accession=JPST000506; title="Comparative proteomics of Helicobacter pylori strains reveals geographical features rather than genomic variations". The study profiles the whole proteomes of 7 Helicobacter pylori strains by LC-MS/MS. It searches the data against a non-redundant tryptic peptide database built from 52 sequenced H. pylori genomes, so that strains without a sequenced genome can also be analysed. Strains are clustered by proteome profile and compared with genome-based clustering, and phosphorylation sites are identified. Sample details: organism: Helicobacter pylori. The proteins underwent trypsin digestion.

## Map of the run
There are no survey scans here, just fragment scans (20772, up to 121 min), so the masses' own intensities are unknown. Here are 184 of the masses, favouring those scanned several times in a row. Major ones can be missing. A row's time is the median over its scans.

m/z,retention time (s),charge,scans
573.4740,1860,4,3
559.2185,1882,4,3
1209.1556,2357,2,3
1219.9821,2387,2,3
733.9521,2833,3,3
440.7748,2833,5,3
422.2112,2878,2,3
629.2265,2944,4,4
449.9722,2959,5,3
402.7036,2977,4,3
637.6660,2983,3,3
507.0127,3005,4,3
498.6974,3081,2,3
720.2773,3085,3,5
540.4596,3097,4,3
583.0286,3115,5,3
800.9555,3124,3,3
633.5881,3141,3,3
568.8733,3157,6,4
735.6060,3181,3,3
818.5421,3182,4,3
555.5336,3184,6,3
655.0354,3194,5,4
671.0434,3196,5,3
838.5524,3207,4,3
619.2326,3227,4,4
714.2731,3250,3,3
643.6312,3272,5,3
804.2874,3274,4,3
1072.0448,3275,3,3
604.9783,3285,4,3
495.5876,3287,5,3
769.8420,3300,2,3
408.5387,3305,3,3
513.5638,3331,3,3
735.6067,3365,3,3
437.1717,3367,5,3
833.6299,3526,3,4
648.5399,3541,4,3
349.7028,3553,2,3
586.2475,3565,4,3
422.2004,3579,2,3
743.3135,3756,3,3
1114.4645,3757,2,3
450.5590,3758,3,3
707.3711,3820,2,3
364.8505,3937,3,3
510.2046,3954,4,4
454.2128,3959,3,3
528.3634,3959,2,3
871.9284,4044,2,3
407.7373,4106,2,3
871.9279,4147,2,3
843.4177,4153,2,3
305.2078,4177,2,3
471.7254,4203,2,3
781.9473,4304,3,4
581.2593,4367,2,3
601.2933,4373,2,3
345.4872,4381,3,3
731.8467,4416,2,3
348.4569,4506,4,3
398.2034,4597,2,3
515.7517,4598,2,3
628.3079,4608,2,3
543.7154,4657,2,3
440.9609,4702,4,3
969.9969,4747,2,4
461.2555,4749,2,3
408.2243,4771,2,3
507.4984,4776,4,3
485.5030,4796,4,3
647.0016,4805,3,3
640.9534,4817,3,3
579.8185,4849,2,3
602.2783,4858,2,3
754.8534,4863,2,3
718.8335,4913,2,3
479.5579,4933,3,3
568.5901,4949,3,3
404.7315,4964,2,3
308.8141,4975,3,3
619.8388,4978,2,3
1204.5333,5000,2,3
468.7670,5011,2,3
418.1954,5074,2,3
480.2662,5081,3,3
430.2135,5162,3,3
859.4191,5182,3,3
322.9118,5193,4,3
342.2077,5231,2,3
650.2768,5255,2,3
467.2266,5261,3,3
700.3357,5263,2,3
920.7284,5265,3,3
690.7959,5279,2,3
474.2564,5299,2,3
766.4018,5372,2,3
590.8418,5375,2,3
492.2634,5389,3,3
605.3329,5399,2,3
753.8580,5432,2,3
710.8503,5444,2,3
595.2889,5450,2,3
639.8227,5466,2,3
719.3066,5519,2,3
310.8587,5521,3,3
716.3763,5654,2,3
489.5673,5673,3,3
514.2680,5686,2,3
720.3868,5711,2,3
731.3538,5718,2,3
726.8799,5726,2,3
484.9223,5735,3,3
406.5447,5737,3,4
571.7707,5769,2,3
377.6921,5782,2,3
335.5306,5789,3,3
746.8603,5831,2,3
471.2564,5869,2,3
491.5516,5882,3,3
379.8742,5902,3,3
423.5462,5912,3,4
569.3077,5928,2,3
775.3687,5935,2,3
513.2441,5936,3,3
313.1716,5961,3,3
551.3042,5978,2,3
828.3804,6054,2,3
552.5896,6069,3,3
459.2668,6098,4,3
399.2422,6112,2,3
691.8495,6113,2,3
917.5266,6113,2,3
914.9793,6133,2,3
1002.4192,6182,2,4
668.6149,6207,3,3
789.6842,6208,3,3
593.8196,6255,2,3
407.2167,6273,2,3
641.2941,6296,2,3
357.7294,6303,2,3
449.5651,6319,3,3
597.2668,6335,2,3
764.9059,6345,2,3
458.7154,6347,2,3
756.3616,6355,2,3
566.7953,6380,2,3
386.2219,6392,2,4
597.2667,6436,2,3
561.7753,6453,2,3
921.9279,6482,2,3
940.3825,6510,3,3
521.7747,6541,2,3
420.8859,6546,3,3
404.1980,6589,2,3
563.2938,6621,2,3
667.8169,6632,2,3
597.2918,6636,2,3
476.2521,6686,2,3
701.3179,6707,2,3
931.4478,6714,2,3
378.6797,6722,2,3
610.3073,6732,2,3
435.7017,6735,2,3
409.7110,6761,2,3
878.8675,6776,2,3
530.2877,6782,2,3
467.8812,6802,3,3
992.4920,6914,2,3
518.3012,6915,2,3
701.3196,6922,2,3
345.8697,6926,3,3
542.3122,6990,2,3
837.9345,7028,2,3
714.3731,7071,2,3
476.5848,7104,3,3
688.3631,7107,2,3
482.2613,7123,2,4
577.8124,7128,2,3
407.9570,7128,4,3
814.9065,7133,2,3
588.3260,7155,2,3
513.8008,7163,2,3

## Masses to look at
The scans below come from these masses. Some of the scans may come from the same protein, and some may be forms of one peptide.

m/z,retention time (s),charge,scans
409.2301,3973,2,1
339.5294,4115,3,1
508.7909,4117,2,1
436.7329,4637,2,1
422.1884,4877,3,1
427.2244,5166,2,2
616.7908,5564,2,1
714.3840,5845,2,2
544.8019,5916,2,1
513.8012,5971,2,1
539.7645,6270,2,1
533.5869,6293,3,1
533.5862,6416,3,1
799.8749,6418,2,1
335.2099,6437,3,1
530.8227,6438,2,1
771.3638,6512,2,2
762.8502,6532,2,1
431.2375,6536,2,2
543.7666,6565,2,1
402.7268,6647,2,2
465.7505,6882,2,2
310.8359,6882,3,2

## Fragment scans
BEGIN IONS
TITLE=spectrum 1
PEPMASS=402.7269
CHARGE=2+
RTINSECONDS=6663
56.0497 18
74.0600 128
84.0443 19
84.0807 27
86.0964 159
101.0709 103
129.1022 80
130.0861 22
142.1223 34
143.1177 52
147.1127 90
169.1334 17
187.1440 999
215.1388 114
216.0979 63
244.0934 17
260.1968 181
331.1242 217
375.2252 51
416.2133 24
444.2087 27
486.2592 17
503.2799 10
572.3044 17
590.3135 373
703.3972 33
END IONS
Annotated peaks: 147.1127 = y1 +K, 260.1968 = y2 +L, 375.2252 = y3 +D, 503.2799 = y4 +Q, 590.3135 = y5 +S, 703.3972 = y6 +L, 215.1388 = b2 +TL, 129.1022 = y1-H2O, 130.0861 = y1-NH3, 486.2592 = y4-NH3, 572.3044 = y5-H2O, 74.0600 = a1, 187.1440 = a2, 216.0979 = internal-SQ, 244.0934 = internal-QD, 331.1242 = internal-SQD, 444.2087 = internal-LSQD, 84.0443 = Q-NH3 immonium, 84.0807 = K-NH3 immonium, 86.0964 = L/I immonium, 101.0709 = Q immonium
First choice: TLSQDLK
Confidence in the match: 99%

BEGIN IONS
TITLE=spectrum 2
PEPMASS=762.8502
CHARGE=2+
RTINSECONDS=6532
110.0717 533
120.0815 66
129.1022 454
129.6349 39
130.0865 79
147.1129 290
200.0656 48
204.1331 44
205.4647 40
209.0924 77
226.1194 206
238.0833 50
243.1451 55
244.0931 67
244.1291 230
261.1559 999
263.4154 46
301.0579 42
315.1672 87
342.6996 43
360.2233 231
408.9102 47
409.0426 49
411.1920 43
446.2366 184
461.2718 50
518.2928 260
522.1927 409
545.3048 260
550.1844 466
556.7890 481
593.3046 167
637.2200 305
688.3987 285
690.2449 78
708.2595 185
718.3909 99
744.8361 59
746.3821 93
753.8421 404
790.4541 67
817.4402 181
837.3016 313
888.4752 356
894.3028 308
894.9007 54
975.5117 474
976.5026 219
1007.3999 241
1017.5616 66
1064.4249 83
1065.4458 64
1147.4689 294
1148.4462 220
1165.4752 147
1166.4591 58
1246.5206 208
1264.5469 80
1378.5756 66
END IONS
Annotated peaks: 147.1129 = y1 +K, 261.1559 = y2 +N, 360.2233 = y3 +V, 461.2718 = y4 +T, 518.2928 = y5 +G, 688.3987 = y7 +GL, 817.4402 = y8 +E, 888.4752 = y9 +A, 975.5117 = y10 +S, 556.7890 = y11²⁺ +H, 550.1844 = b5, 637.2200 = b6 +S, 708.2595 = b7 +A, 837.3016 = b8 +E, 1007.3999 = b10 +GL, 1064.4249 = b11 +G, 1165.4752 = b12 +T, 1264.5469 = b13 +V, 1378.5756 = b14 +N, 129.1022 = y1-H2O, 130.0865 = y1-NH3, 243.1451 = y2-H2O, 244.1291 = y2-NH3, 690.2449 = b7-H2O, 1147.4689 = b12-H2O, 1148.4462 = b12-NH3, 1246.5206 = b13-H2O, 522.1927 = a5, 753.8421 = precursor-H2O²⁺, 315.1672 = internal-TVN, 110.0717 = H immonium
First choice: N[-17.0265]GEEHSAEGLGTVNK
Confidence in the match: 70%

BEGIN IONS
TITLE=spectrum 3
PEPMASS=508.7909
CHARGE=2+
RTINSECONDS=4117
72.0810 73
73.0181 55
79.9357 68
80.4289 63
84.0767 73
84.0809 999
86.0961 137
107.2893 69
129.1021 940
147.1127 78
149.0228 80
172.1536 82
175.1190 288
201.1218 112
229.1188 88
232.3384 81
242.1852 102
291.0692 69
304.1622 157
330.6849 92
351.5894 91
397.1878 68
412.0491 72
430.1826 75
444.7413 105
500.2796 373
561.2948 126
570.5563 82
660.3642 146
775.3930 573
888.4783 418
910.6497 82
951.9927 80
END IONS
Annotated peaks: 175.1190 = y1 +R, 304.1622 = y2 +E, 561.2948 = y4 +KE, 660.3642 = y5 +V, 330.6849 = y5²⁺, 775.3930 = y6 +D, 888.4783 = y7 +L, 444.7413 = y7²⁺, 242.1852 = b2 +KL, 500.2796 = precursor-NH3²⁺, 201.1218 = internal-LD-CO, 229.1188 = internal-LD, 72.0810 = V immonium, 84.0809 = K-NH3 immonium, 86.0961 = L/I immonium
First choice: KLDVKEER
Confidence in the match: 99%

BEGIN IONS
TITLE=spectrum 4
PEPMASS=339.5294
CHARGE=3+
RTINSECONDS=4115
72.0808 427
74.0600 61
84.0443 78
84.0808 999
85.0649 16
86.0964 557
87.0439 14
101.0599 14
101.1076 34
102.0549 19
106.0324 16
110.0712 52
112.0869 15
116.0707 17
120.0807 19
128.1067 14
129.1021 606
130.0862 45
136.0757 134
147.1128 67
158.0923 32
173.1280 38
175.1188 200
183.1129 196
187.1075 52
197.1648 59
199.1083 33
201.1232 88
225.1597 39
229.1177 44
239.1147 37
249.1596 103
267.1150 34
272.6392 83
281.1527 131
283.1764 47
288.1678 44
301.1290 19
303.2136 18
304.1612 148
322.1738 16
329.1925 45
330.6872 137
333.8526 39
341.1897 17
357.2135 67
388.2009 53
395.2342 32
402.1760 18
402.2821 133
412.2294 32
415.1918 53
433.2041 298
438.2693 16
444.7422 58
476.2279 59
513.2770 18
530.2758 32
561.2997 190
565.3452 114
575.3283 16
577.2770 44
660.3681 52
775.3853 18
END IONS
Same neutral mass as scan 3, in a different charge state and at about the same time. Recurring here: that scan's y1, y2, y4, y5, y5²⁺ and y7²⁺.
Annotated peaks: 175.1188 = y1 +R, 304.1612 = y2 +E, 433.2041 = y3 +E, 561.2997 = y4 +K, 281.1527 = y4²⁺, 660.3681 = y5 +V, 330.6872 = y5²⁺, 388.2009 = y6²⁺ +D, 444.7422 = y7²⁺ +L, 357.2135 = b3 +KLD, 158.0923 = y1-NH3, 415.1918 = y3-H2O, 272.6392 = y4-NH3²⁺, 322.1738 = y5-NH3²⁺, 225.1597 = b2-NH3, 438.2693 = b4-H2O, 101.1076 = a1, 333.8526 = precursor-NH3³⁺, 201.1232 = internal-LD-CO, 229.1177 = internal-LD, 72.0808 = V immonium, 84.0443 = E-H2O immonium, 84.0808 = K-NH3 immonium, 86.0964 = L/I immonium, 102.0549 = E immonium, 112.0869 = R-NH3 immonium
First choice: KLDVKEER
Confidence in the match: 99%

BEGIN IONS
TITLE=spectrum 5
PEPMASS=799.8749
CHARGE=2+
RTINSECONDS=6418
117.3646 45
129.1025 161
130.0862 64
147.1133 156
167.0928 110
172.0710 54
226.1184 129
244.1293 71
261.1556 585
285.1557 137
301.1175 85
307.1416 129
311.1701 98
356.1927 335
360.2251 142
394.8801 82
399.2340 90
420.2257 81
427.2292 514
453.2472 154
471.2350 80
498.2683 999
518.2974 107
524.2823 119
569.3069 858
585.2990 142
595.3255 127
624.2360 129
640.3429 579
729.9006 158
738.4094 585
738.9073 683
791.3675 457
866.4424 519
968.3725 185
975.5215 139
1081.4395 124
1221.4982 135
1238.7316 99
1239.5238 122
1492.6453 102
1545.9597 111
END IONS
Annotated peaks: 147.1133 = y1 +K, 261.1556 = y2 +N, 360.2251 = y3 +V, 518.2974 = y5 +GT, 975.5215 = y10, 585.2990 = y11²⁺ +H[+57.0215], 172.0710 = b2 +NG, 301.1175 = b3 +E, 624.2360 = b5 +EH[+57.0215], 968.3725 = b9, 1081.4395 = b10 +L, 1239.5238 = b12 +GT, 129.1025 = y1-H2O, 130.0862 = y1-NH3, 244.1293 = y2-NH3, 1221.4982 = b12-H2O, 791.3675 = precursor-NH3²⁺
First choice: NGEEH[+57.0215]SAEGLGTVNK
Confidence in the match: 75%

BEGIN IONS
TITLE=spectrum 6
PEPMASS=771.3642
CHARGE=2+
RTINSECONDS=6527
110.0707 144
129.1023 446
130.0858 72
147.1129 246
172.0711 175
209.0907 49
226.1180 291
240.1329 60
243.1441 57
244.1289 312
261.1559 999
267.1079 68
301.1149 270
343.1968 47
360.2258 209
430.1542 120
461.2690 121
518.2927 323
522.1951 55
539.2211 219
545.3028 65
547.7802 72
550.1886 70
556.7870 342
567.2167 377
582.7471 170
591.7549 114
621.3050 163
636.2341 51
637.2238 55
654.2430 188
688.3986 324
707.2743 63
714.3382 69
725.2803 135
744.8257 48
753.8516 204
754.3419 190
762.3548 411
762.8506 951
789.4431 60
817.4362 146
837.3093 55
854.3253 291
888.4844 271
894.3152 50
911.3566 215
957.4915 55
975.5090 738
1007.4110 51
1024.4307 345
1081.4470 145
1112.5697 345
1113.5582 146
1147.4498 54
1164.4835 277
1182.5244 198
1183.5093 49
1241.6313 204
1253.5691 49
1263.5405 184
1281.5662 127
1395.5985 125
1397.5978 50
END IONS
Annotated peaks: 147.1129 = y1 +K, 261.1559 = y2 +N, 360.2258 = y3 +V, 461.2690 = y4 +T, 518.2927 = y5 +G, 688.3986 = y7 +GL, 817.4362 = y8 +E, 888.4844 = y9 +A, 975.5090 = y10 +S, 1112.5697 = y11 +H, 556.7870 = y11²⁺, 1241.6313 = y12 +E, 621.3050 = y12²⁺, 714.3382 = y14²⁺ +GE, 172.0711 = b2 +NG, 301.1149 = b3 +E, 430.1542 = b4 +E, 567.2167 = b5 +H, 654.2430 = b6 +S, 725.2803 = b7 +A, 854.3253 = b8 +E, 911.3566 = b9 +G, 1024.4307 = b10 +L, 1081.4470 = b11 +G, 1182.5244 = b12 +T, 591.7549 = b12²⁺, 1281.5662 = b13 +V, 1395.5985 = b14 +N, 129.1023 = y1-H2O, 130.0858 = y1-NH3, 243.1441 = y2-H2O, 244.1289 = y2-NH3, 343.1968 = y3-NH3, 957.4915 = y10-H2O, 547.7802 = y11-H2O²⁺, 550.1886 = b5-NH3, 636.2341 = b6-H2O, 637.2238 = b6-NH3, 707.2743 = b7-H2O, 837.3093 = b8-NH3, 894.3152 = b9-NH3, 1007.4110 = b10-NH3, 1164.4835 = b12-H2O, 582.7471 = b12-H2O²⁺, 1263.5405 = b13-H2O, 539.2211 = a5, 1253.5691 = a13, 762.3548 = precursor-H2O²⁺, 762.8506 = precursor-NH3²⁺, 267.1079 = internal-EH, 110.0707 = H immonium
First choice: NGEEHSAEGLGTVNK
Confidence in the match: 99%

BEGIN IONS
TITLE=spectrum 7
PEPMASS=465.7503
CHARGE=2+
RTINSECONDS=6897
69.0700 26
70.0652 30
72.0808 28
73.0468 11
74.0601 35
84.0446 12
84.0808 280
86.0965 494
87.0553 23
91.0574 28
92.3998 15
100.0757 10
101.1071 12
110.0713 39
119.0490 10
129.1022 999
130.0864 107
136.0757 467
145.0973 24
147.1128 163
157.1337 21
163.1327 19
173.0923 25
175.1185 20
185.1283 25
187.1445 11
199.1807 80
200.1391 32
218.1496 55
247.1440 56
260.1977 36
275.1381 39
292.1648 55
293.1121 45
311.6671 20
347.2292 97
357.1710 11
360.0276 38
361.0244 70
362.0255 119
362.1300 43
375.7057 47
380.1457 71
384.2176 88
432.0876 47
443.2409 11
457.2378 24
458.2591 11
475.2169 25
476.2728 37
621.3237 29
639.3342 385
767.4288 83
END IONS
Annotated peaks: 147.1128 = y1 +K, 260.1977 = y2 +L, 347.2292 = y3 +S, 476.2728 = y4 +E, 639.3342 = y5 +Y, 767.4288 = y6 +K, 384.2176 = y6²⁺, 292.1648 = b2 +YK, 129.1022 = y1-H2O, 130.0864 = y1-NH3, 458.2591 = y4-H2O, 621.3237 = y5-H2O, 375.7057 = y6-NH3²⁺, 275.1381 = b2-NH3, 457.2378 = precursor-NH3²⁺, 293.1121 = internal-YE, 380.1457 = internal-YES, 84.0446 = E-H2O immonium, 84.0808 = K-NH3 immonium, 86.0965 = L/I immonium, 101.1071 = K immonium, 136.0757 = Y immonium
First choice: YKYESLK
Confidence in the match: 99%

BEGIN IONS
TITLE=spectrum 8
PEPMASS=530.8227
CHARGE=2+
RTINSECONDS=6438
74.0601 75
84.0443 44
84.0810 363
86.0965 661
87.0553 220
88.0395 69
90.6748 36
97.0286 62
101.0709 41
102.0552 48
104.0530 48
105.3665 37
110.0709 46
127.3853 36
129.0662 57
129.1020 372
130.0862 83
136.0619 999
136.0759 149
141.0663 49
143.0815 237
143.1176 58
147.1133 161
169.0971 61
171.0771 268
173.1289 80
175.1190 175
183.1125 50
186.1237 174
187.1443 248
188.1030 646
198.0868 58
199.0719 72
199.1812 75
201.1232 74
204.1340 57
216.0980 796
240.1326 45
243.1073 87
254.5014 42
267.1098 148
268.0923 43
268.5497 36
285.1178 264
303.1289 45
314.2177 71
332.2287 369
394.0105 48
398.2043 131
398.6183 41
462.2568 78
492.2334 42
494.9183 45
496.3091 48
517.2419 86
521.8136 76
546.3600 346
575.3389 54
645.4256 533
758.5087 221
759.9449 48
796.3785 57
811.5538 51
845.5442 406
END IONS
Annotated peaks: 147.1133 = y1 +K, 332.2287 = y2 +K[+57.0215], 546.3600 = y4 +TI, 645.4256 = y5 +V, 758.5087 = y6 +I, 845.5442 = y7 +S, 216.0980 = b2 +NT, 303.1289 = b3 +S, 129.1020 = y1-H2O, 130.0862 = y1-NH3, 314.2177 = y2-H2O, 198.0868 = b2-H2O, 199.0719 = b2-NH3, 285.1178 = b3-H2O, 398.2043 = b4-H2O, 87.0553 = a1, 188.1030 = a2, 521.8136 = precursor-H2O²⁺, 173.1289 = internal-SI-CO, 183.1125 = internal-SI-H2O, 201.1232 = internal-SI, 74.0601 = T immonium, 84.0810 = K-NH3 immonium, 86.0965 = L/I immonium
First choice: NTSIVTIK[+57.0215]K
Confidence in the match: 75%

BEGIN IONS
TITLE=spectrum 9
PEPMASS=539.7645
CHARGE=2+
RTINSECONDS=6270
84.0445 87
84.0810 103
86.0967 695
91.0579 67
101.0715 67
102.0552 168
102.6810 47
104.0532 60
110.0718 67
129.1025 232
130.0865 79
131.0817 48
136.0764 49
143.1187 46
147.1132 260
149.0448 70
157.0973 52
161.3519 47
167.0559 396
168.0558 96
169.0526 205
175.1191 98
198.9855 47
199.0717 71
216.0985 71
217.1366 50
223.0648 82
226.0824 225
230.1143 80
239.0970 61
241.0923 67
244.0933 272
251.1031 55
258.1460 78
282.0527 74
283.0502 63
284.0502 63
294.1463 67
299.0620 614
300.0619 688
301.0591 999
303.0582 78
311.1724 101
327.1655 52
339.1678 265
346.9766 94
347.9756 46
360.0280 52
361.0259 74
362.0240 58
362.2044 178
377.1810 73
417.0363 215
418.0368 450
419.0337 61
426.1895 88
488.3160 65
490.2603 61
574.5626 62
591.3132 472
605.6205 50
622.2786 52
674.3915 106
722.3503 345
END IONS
Annotated peaks: 147.1132 = y1 +K, 362.2044 = y3 +SQ, 490.2603 = y4 +Q, 591.3132 = y5 +T, 722.3503 = y6 +M, 244.0933 = b2 +EN, 129.1025 = y1-H2O, 130.0865 = y1-NH3, 258.1460 = y2-NH3, 226.0824 = b2-H2O, 339.1678 = b3-H2O, 102.0552 = a1, 216.0985 = a2, 84.0445 = E-H2O immonium, 84.0810 = K-NH3 immonium, 86.0967 = L/I immonium, 101.0715 = Q immonium, 104.0532 = M immonium
First choice: ENLMTQSQK
Confidence in the match: 95%

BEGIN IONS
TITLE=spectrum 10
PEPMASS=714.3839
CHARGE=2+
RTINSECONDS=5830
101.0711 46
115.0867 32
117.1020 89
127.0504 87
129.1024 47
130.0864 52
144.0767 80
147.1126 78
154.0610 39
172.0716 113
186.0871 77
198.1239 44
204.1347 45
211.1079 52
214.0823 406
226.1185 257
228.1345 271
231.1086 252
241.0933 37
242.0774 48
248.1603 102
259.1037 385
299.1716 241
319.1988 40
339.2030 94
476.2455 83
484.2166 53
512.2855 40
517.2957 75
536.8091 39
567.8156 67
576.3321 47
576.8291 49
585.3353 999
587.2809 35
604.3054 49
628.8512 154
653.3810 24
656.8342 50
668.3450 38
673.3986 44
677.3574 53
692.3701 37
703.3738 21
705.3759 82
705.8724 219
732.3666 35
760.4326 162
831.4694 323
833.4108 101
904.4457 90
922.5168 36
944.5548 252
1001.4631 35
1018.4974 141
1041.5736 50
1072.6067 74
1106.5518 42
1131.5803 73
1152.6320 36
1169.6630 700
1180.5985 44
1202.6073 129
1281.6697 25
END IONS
Annotated peaks: 147.1126 = y1 +K, 248.1603 = y2 +T, 319.1988 = y3 +A, 517.2957 = y5 +PT, 673.3986 = y6 +R, 760.4326 = y7 +S, 831.4694 = y8 +A, 944.5548 = y9 +L, 1072.6067 = y10 +Q, 536.8091 = y10²⁺, 1169.6630 = y11 +P, 585.3353 = y11²⁺, 628.8512 = y12²⁺ +S, 172.0716 = b1 +[+57.0215]-N, 259.1037 = b2 +S, 484.2166 = b4 +PQ, 1180.5985 = b11, 129.1024 = y1-H2O, 130.0864 = y1-NH3, 1152.6320 = y11-NH3, 576.3321 = y11-H2O²⁺, 576.8291 = y11-NH3²⁺, 241.0933 = b2-H2O, 242.0774 = b2-NH3, 144.0767 = a1, 231.1086 = a2, 705.3759 = precursor-H2O²⁺, 705.8724 = precursor-NH3²⁺, 198.1239 = internal-PQ-CO, 226.1185 = internal-PQ, 339.2030 = internal-PQL, 101.0711 = Q immonium
First choice: [+57.0215]-NSPQLASRPTATK
Confidence in the match: 90%

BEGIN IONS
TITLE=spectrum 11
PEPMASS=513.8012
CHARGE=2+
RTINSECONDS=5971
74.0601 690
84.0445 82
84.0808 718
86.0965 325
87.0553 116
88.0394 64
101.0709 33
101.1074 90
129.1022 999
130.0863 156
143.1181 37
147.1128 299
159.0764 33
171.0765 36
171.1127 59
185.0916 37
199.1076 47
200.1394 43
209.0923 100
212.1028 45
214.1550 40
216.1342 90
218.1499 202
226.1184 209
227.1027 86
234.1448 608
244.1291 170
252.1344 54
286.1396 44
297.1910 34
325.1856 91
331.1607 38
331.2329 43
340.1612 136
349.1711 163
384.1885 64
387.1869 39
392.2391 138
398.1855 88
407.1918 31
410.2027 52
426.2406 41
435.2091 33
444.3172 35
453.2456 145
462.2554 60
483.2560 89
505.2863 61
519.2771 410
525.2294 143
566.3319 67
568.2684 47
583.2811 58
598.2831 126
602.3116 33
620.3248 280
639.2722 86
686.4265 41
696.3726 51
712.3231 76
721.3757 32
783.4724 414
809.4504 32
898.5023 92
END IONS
Annotated peaks: 147.1128 = y1 +K, 218.1499 = y2 +A, 331.2329 = y3 +I, 444.3172 = y4 +L, 686.4265 = y6 +NQ, 783.4724 = y7 +P, 392.2391 = y7²⁺, 898.5023 = y8 +D, 244.1291 = b2 +KD, 583.2811 = b5 +PNQ, 696.3726 = b6 +L, 809.4504 = b7 +I, 129.1022 = y1-H2O, 130.0863 = y1-NH3, 200.1394 = y2-H2O, 226.1184 = b2-H2O, 227.1027 = b2-NH3, 101.1074 = a1, 216.1342 = a2, 505.2863 = precursor-NH3²⁺, 340.1612 = internal-PNQ, 453.2456 = internal-PNQL, 566.3319 = internal-PNQLI, 84.0445 = Q-NH3 immonium, 84.0808 = K-NH3 immonium, 86.0965 = L/I immonium, 87.0553 = N immonium, 88.0394 = D immonium, 101.0709 = Q immonium
First choice: KDPNQLIAK
Confidence in the match: 99%

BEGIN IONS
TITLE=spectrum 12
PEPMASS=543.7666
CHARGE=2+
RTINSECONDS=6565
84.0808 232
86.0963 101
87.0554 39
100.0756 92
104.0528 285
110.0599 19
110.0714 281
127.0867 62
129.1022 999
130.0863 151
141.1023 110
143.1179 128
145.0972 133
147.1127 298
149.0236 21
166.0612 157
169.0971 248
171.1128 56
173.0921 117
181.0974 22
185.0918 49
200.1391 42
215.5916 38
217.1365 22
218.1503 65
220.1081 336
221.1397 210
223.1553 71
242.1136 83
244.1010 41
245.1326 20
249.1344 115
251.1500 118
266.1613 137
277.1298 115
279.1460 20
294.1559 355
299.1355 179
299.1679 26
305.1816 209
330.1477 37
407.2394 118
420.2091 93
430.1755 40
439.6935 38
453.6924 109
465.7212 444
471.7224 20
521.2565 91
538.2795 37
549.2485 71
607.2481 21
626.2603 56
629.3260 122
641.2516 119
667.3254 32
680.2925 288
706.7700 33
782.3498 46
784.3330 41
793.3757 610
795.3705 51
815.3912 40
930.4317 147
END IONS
Annotated peaks: 147.1127 = y1 +K, 218.1503 = y2 +A, 305.1816 = y3 +S, 420.2091 = y4 +D, 549.2485 = y5 +E, 680.2925 = y6 +M, 793.3757 = y7 +L, 930.4317 = y8 +H, 465.7212 = y8²⁺, 294.1559 = b2 +[+57.0215]-VH, 407.2394 = b3 +L, 538.2795 = b4 +M, 667.3254 = b5 +E, 782.3498 = b6 +D, 130.0863 = y1-NH3, 200.1391 = y2-H2O, 129.1022 = a1, 266.1613 = a2, 217.1365 = internal-LM-CO, 223.1553 = internal-HL-CO, 245.1326 = internal-LM, 251.1500 = internal-HL, 84.0808 = K-NH3 immonium, 86.0963 = L/I immonium, 104.0528 = M immonium, 110.0714 = H immonium
First choice: [+57.0215]-VHLMEDSAK
Confidence in the match: 85%

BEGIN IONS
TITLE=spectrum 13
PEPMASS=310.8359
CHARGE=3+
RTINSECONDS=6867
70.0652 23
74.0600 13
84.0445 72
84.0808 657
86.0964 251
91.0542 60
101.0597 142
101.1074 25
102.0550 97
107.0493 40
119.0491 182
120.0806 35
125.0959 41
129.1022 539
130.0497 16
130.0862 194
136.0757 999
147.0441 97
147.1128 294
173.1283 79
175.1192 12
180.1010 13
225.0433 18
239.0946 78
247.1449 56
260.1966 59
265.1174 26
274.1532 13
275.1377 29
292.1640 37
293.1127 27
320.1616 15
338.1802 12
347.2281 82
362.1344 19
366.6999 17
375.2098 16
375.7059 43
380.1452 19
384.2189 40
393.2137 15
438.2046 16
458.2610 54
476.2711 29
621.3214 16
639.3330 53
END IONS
The same neutral mass as scan 7, at another charge. Recurring here: scan 7's b2, y1, y2, y3, y4, y5 and y6²⁺.
Annotated peaks: 147.1128 = y1 +K, 74.0600 = y1²⁺, 260.1966 = y2 +L, 347.2281 = y3 +S, 476.2711 = y4 +E, 639.3330 = y5 +Y, 384.2189 = y6²⁺ +K, 292.1640 = b2 +YK, 129.1022 = y1-H2O, 130.0862 = y1-NH3, 458.2610 = y4-H2O, 621.3214 = y5-H2O, 375.2098 = y6-H2O²⁺, 375.7059 = y6-NH3²⁺, 274.1532 = b2-H2O, 275.1377 = b2-NH3, 438.2046 = b3-NH3, 265.1174 = internal-YE-CO, 293.1127 = internal-YE, 362.1344 = internal-YES-H2O, 380.1452 = internal-YES, 84.0445 = E-H2O immonium, 84.0808 = K-NH3 immonium, 86.0964 = L/I immonium, 101.1074 = K immonium, 102.0550 = E immonium, 136.0757 = Y immonium
First choice: YKYESLK
Confidence in the match: 99%

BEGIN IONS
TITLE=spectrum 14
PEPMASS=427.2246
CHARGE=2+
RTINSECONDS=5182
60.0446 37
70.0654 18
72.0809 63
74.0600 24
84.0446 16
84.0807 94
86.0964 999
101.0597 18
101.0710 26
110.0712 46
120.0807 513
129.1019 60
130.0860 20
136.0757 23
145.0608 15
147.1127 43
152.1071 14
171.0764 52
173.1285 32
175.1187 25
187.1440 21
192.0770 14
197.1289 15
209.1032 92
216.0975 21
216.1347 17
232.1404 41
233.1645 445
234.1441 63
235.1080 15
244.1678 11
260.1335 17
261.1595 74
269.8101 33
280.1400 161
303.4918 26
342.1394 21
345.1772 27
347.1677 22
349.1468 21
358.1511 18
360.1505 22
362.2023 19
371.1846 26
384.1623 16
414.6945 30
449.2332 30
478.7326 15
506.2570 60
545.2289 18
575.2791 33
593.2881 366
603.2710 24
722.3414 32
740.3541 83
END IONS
Annotated peaks: 147.1127 = y1 +K, 234.1441 = y2 +S, 362.2023 = y3 +Q, 449.2332 = y4 +S, 506.2570 = y5 +G, 593.2881 = y6 +S, 740.3541 = y7 +F, 261.1595 = b2 +LF, 129.1019 = y1-H2O, 130.0860 = y1-NH3, 216.1347 = y2-H2O, 345.1772 = y3-NH3, 575.2791 = y6-H2O, 722.3414 = y7-H2O, 603.2710 = b6-NH3, 233.1645 = a2, 145.0608 = internal-SG, 216.0975 = internal-SQ, 235.1080 = internal-FS, 360.1505 = internal-SGSQ, 60.0446 = S immonium, 84.0446 = Q-NH3 immonium, 84.0807 = K-NH3 immonium, 86.0964 = L/I immonium, 101.0710 = Q immonium, 120.0807 = F immonium
First choice: LFSGSQSK
Confidence in the match: 99%

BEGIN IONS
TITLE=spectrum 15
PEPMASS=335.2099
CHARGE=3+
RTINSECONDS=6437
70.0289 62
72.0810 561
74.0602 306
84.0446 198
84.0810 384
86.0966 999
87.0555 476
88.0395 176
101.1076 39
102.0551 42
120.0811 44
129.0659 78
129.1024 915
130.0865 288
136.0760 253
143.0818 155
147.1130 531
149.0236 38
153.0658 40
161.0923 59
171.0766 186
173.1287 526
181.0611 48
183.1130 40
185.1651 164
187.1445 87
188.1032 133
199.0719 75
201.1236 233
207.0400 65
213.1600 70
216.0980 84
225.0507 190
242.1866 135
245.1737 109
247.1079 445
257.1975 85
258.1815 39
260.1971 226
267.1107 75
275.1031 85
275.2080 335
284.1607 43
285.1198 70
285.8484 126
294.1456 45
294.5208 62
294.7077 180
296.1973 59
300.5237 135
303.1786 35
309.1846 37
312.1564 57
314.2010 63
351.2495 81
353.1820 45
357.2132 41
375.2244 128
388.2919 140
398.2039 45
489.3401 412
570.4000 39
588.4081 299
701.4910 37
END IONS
Annotated peaks: 147.1130 = y1 +K, 74.0602 = y1²⁺, 275.2080 = y2 +K, 388.2919 = y3 +I, 489.3401 = y4 +T, 245.1737 = y4²⁺, 588.4081 = y5 +V, 294.7077 = y5²⁺, 701.4910 = y6 +I, 351.2495 = y6²⁺, 216.0980 = b2 +NT, 129.1024 = y1-H2O, 130.0865 = y1-NH3, 257.1975 = y2-H2O, 258.1815 = y2-NH3, 570.4000 = y5-H2O, 199.0719 = b2-NH3, 285.1198 = b3-H2O, 398.2039 = b4-H2O, 87.0555 = a1, 188.1032 = a2, 173.1287 = internal-SI-CO, 183.1130 = internal-SI-H2O, 185.1651 = internal-IV-CO, 201.1236 = internal-SI, 213.1600 = internal-IV, 242.1866 = internal-IK, 72.0810 = V immonium, 84.0810 = K-NH3 immonium, 86.0966 = L/I immonium, 101.1076 = K immonium
First choice: NTSIVTIKK
Confidence in the match: 99%

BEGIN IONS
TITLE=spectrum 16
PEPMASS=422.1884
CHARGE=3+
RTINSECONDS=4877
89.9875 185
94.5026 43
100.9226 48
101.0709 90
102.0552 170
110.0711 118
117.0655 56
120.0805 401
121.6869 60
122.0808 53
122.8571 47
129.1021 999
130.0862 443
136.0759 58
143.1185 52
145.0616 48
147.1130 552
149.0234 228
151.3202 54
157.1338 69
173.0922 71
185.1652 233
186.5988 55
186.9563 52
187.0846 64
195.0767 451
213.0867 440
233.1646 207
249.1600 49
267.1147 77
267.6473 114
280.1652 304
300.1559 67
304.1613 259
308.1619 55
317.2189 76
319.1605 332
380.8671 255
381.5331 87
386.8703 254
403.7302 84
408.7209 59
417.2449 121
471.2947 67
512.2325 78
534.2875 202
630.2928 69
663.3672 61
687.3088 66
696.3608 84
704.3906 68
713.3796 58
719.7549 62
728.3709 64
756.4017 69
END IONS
Annotated peaks: none made
First choice: none found

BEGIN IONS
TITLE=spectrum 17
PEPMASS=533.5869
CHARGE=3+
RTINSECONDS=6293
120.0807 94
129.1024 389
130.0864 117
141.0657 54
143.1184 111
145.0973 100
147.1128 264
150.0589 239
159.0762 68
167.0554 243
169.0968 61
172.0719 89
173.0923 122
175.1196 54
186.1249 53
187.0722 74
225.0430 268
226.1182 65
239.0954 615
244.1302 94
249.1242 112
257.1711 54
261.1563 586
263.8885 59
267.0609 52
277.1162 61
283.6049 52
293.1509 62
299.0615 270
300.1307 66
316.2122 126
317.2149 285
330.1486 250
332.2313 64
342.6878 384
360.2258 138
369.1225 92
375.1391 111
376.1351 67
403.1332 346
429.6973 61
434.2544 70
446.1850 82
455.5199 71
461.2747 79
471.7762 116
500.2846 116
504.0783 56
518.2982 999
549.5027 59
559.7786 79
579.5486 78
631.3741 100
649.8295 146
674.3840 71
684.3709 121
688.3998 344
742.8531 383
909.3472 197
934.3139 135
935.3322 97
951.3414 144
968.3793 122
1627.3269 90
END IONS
Annotated peaks: 147.1128 = y1 +K, 261.1563 = y2 +N, 360.2258 = y3 +V, 461.2747 = y4 +T, 518.2982 = y5 +G, 631.3741 = y6 +L, 688.3998 = y7 +G, 649.8295 = y12²⁺, 742.8531 = y14²⁺ +GE, 172.0719 = b2 +NG, 968.3793 = b9, 129.1024 = y1-H2O, 130.0864 = y1-NH3, 244.1302 = y2-NH3, 500.2846 = y5-H2O, 951.3414 = b9-NH3
First choice: NGEEH[+57.0215]SAEGLGTVNK
Confidence in the match: 45%
Also possible: NGEEHSAE[+57.0215]GLGTVNK (10%); NGEE[+57.0215]HSAEGLGTVNK (10%)

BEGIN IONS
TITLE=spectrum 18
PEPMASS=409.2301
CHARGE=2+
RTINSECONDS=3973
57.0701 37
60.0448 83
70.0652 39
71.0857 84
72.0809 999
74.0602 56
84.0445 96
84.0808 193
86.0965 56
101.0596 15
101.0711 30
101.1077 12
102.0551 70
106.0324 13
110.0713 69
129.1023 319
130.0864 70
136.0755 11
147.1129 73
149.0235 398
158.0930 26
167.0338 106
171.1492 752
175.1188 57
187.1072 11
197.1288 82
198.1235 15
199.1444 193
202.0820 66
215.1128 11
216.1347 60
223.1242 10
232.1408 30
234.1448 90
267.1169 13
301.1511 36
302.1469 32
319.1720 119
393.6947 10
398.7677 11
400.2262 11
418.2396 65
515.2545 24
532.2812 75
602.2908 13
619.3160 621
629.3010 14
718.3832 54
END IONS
Annotated peaks: 175.1188 = y1 +R, 232.1408 = y2 +G, 319.1720 = y3 +S, 418.2396 = y4 +V, 532.2812 = y5 +N, 619.3160 = y6 +S, 718.3832 = y7 +V, 199.1444 = b2 +VV, 158.0930 = y1-NH3, 215.1128 = y2-NH3, 302.1469 = y3-NH3, 515.2545 = y5-NH3, 602.2908 = y6-NH3, 301.1511 = y6-H2O²⁺, 171.1492 = a2, 187.1072 = internal-VS, 202.0820 = internal-SN, 60.0448 = S immonium, 72.0809 = V immonium
First choice: VVSNVSGR
Confidence in the match: 99%

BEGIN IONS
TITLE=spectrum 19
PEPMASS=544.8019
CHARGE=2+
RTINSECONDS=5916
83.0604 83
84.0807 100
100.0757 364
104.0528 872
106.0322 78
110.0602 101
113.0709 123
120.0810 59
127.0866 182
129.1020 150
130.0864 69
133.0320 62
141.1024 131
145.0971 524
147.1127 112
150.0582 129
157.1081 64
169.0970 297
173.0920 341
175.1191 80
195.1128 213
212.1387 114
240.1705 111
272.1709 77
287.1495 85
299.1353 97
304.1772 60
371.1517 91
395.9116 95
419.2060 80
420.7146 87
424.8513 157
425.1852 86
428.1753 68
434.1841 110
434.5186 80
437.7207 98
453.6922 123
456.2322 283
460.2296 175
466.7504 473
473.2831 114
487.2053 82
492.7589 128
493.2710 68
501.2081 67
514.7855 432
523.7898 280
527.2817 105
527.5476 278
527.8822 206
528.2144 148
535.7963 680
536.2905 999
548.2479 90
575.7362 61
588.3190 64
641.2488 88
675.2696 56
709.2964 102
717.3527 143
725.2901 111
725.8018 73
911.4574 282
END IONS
Annotated peaks: 175.1191 = y1 +R, 272.1709 = y2 +P, 304.1772 = b2 +FR, 419.2060 = b3 +D, 548.2479 = b4 +E, 157.1081 = y1-H2O, 287.1495 = b2-NH3, 535.7963 = precursor-H2O²⁺, 536.2905 = precursor-NH3²⁺, 120.0810 = F immonium
First choice: FRDEIRPR
Confidence in the match: 95%

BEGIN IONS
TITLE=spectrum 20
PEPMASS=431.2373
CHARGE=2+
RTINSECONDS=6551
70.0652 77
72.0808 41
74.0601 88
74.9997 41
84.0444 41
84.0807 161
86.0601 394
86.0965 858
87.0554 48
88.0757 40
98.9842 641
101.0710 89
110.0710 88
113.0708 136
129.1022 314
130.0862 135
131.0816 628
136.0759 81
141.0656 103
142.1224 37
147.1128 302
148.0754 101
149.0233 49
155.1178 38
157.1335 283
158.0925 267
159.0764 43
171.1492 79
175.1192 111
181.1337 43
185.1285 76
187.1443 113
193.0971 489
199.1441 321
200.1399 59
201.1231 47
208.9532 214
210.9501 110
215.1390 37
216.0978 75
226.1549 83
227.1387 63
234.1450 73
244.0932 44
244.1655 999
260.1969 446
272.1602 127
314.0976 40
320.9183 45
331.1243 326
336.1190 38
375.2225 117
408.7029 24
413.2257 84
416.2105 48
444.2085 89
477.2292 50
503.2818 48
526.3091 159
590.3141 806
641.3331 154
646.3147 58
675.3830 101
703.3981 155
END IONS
Relative to scan 1, the neutral mass is about 57.02 Da heavier. The peaks in common include that scan's y1, y2, y3, y4, y5 and y6. Moved by the same mass: that scan's b2 to 272.1602.
Annotated peaks: 147.1128 = y1 +K, 260.1969 = y2 +L, 375.2225 = y3 +D, 503.2818 = y4 +Q, 590.3141 = y5 +S, 703.3981 = y6 +L, 159.0764 = b1 +[+57.0215]-T, 272.1602 = b2 +L, 129.1022 = y1-H2O, 130.0862 = y1-NH3, 131.0816 = a1, 244.1655 = a2, 201.1231 = internal-LS, 216.0978 = internal-SQ, 244.0932 = internal-QD, 331.1243 = internal-SQD, 444.2085 = internal-LSQD, 74.0601 = T immonium, 84.0444 = Q-NH3 immonium, 84.0807 = K-NH3 immonium, 86.0965 = L/I immonium, 101.0710 = Q immonium
First choice: [+57.0215]-TLSQDLK
Confidence in the match: 80%

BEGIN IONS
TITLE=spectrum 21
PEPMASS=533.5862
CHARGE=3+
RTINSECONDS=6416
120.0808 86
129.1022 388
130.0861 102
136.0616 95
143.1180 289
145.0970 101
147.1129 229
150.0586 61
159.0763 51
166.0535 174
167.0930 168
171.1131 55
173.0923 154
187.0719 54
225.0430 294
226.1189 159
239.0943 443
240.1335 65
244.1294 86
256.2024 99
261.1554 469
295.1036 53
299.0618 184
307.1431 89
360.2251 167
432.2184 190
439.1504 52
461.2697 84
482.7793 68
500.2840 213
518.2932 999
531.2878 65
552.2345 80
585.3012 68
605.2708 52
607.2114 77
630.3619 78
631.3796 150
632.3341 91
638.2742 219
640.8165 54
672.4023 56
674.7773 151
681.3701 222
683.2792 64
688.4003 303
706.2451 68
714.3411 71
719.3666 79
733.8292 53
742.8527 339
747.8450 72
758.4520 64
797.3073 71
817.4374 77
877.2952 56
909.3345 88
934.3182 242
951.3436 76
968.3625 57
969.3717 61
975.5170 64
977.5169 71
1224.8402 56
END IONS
Relative to scan 6, this peptide measures about 57.02 Da heavier. Recurring here: that scan's y1, y2, y3, y4, y5, y7, y8 and y10. Shifted by that mass, divided by the ion's charge: that scan's b9 to 968.3625, y11²⁺ to 585.3012, y14²⁺ to 742.8527.
Annotated peaks: 147.1129 = y1 +K, 261.1554 = y2 +N, 360.2251 = y3 +V, 461.2697 = y4 +T, 518.2932 = y5 +G, 631.3796 = y6 +L, 688.4003 = y7 +G, 817.4374 = y8 +E, 975.5170 = y10 +SA, 585.3012 = y11²⁺ +H[+57.0215], 714.3411 = y13²⁺ +EE, 742.8527 = y14²⁺ +G, 968.3625 = b9, 129.1022 = y1-H2O, 130.0861 = y1-NH3, 244.1294 = y2-NH3, 500.2840 = y5-H2O, 640.8165 = y12-H2O²⁺, 607.2114 = b5-NH3, 951.3436 = b9-NH3, 143.1180 = internal-GL-CO, 159.0763 = internal-SA, 171.1131 = internal-GL, 187.0719 = internal-GE, 969.3717 = b9 iso1
First choice: NGEEH[+57.0215]SAEGLGTVNK
Confidence in the match: 80%

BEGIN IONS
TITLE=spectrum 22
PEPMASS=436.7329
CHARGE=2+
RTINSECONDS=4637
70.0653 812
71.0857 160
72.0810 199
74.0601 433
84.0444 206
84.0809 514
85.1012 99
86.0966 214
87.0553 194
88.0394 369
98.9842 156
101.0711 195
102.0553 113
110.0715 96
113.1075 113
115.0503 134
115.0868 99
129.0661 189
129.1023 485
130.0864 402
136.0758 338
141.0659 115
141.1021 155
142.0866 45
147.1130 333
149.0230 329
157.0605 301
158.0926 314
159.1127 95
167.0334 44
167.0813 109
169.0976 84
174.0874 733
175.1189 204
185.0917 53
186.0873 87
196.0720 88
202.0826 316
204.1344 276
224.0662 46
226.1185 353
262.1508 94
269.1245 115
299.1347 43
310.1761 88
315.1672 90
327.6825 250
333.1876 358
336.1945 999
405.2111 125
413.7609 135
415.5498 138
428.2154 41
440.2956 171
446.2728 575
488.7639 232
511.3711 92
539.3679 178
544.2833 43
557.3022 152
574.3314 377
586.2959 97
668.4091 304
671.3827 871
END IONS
Annotated peaks: 175.1189 = y1 +R, 262.1508 = y2 +S, 333.1876 = y3 +A, 446.2728 = y4 +L, 574.3314 = y5 +Q, 671.3827 = y6 +P, 336.1945 = y6²⁺, 202.0826 = b2 +NS, 299.1347 = b3 +P, 158.0926 = y1-NH3, 557.3022 = y5-NH3, 327.6825 = y6-NH3²⁺, 87.0553 = a1, 174.0874 = a2, 428.2154 = precursor-NH3²⁺, 167.0813 = internal-SP-H2O, 185.0917 = internal-SP, 226.1185 = internal-PQ, 70.0653 = P immonium, 84.0444 = Q-NH3 immonium, 86.0966 = L/I immonium, 101.0711 = Q immonium
First choice: NSPQLASR
Confidence in the match: 99%

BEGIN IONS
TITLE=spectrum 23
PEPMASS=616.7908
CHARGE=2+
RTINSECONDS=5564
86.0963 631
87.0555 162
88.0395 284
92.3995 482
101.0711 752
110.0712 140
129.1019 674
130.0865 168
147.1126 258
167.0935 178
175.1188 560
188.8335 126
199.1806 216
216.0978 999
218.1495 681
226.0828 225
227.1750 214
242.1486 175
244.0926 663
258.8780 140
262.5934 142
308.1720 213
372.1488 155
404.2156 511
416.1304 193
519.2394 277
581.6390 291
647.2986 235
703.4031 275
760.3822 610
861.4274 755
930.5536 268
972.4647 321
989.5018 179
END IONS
Annotated peaks: 147.1126 = y1 +K, 218.1495 = y2 +A, 404.2156 = y4 +AN[+0.9840], 519.2394 = y5 +D, 647.2986 = y6 +Q, 760.3822 = y7 +L, 861.4274 = y8 +T, 244.0926 = b2 +NE, 372.1488 = b3 +Q, 129.1019 = y1-H2O, 130.0865 = y1-NH3, 972.4647 = y9-NH3, 226.0828 = b2-H2O, 87.0555 = a1, 216.0978 = a2, 242.1486 = internal-LQ, 86.0963 = L/I immonium, 88.0395 = D immonium, 101.0711 = Q immonium
First choice: NEQTLQDAN[+0.9840]AK
Confidence in the match: 98%

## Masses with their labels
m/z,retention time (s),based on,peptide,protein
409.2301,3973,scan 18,VVSNVSGR,cheAY
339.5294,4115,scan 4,KLDVKEER,a variant or close relative of pgbA
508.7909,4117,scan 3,KLDVKEER,a variant or close relative of pgbA
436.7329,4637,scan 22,NSPQLASR,alpB
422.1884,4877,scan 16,unknown,-
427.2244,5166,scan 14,LFSGSQSK,pgbA
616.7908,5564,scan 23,NEQTLQDAN[+0.9840]AK,a variant or close relative of C4-type zinc ribbon domain-containing protein (A0AAE5NZQ6)
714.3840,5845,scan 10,[+57.0215]-NSPQLASRPTATK,alpB
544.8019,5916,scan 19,FRDEIRPR,proS
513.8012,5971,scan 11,KDPNQLIAK,queH
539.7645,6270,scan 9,ENLMTQSQK,alpB
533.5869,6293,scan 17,NGEEH[+57.0215]SAEGLGTVNK (only a guess),"a variant or close relative of Hemolysin (A0A1Q2RUL0), if the peptide is right"
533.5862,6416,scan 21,NGEEH[+57.0215]SAEGLGTVNK (uncertain),"a variant or close relative of Hemolysin (A0A1Q2RUL0), if the peptide is right"
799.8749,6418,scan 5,NGEEH[+57.0215]SAEGLGTVNK (uncertain),"a variant or close relative of Hemolysin (A0A1Q2RUL0), if the peptide is right"
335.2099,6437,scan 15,NTSIVTIKK,C4-type zinc ribbon domain-containing protein (A0AAE5NZQ6)
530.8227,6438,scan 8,NTSIVTIK[+57.0215]K (uncertain),"C4-type zinc ribbon domain-containing protein (A0AAE5NZQ6), if the peptide is right"
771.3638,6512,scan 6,NGEEHSAEGLGTVNK,a variant or close relative of Hemolysin (A0A1Q2RUL0)
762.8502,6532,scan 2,N[-17.0265]GEEHSAEGLGTVNK (uncertain),"a variant or close relative of Hemolysin (A0A1Q2RUL0), if the peptide is right"
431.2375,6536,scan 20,[+57.0215]-TLSQDLK (uncertain),"alpB, if the peptide is right"
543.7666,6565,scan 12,[+57.0215]-VHLMEDSAK,Hemolysin (A0A1Q2RUL0)
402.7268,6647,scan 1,TLSQDLK,alpB
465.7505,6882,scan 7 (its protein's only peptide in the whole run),YKYESLK,Ferredoxin (A0A1A9H969) (rests on one peptide)
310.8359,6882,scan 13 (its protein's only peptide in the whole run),YKYESLK,Ferredoxin (A0A1A9H969) (rests on one peptide)

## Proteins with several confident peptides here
- Scans 1, 9, 10 and 22: 4 peptides of Adhesin (alpB, A0PAR3). These scans cover residues 13-21, 163-169 and 451-463 of its 528 residues. Scan 20 may belong here too.
- Scans 3, 4 and 14: 2 peptides of Plasminogen-binding protein PgbA (pgbA, O25249) or of its close relatives.
- Scans 6 and 12: 2 peptides of Hemolysin (F7218_05725, A0A1Q2RUL0) or of its close relatives. Scans 2, 5, 17 and 21 may belong here too.
- Scans 15 and 23: 2 peptides of C4-type zinc ribbon domain-containing protein (BB406_06855, A0AAE5NZQ6) or of its close relatives. Scan 8 may belong here too.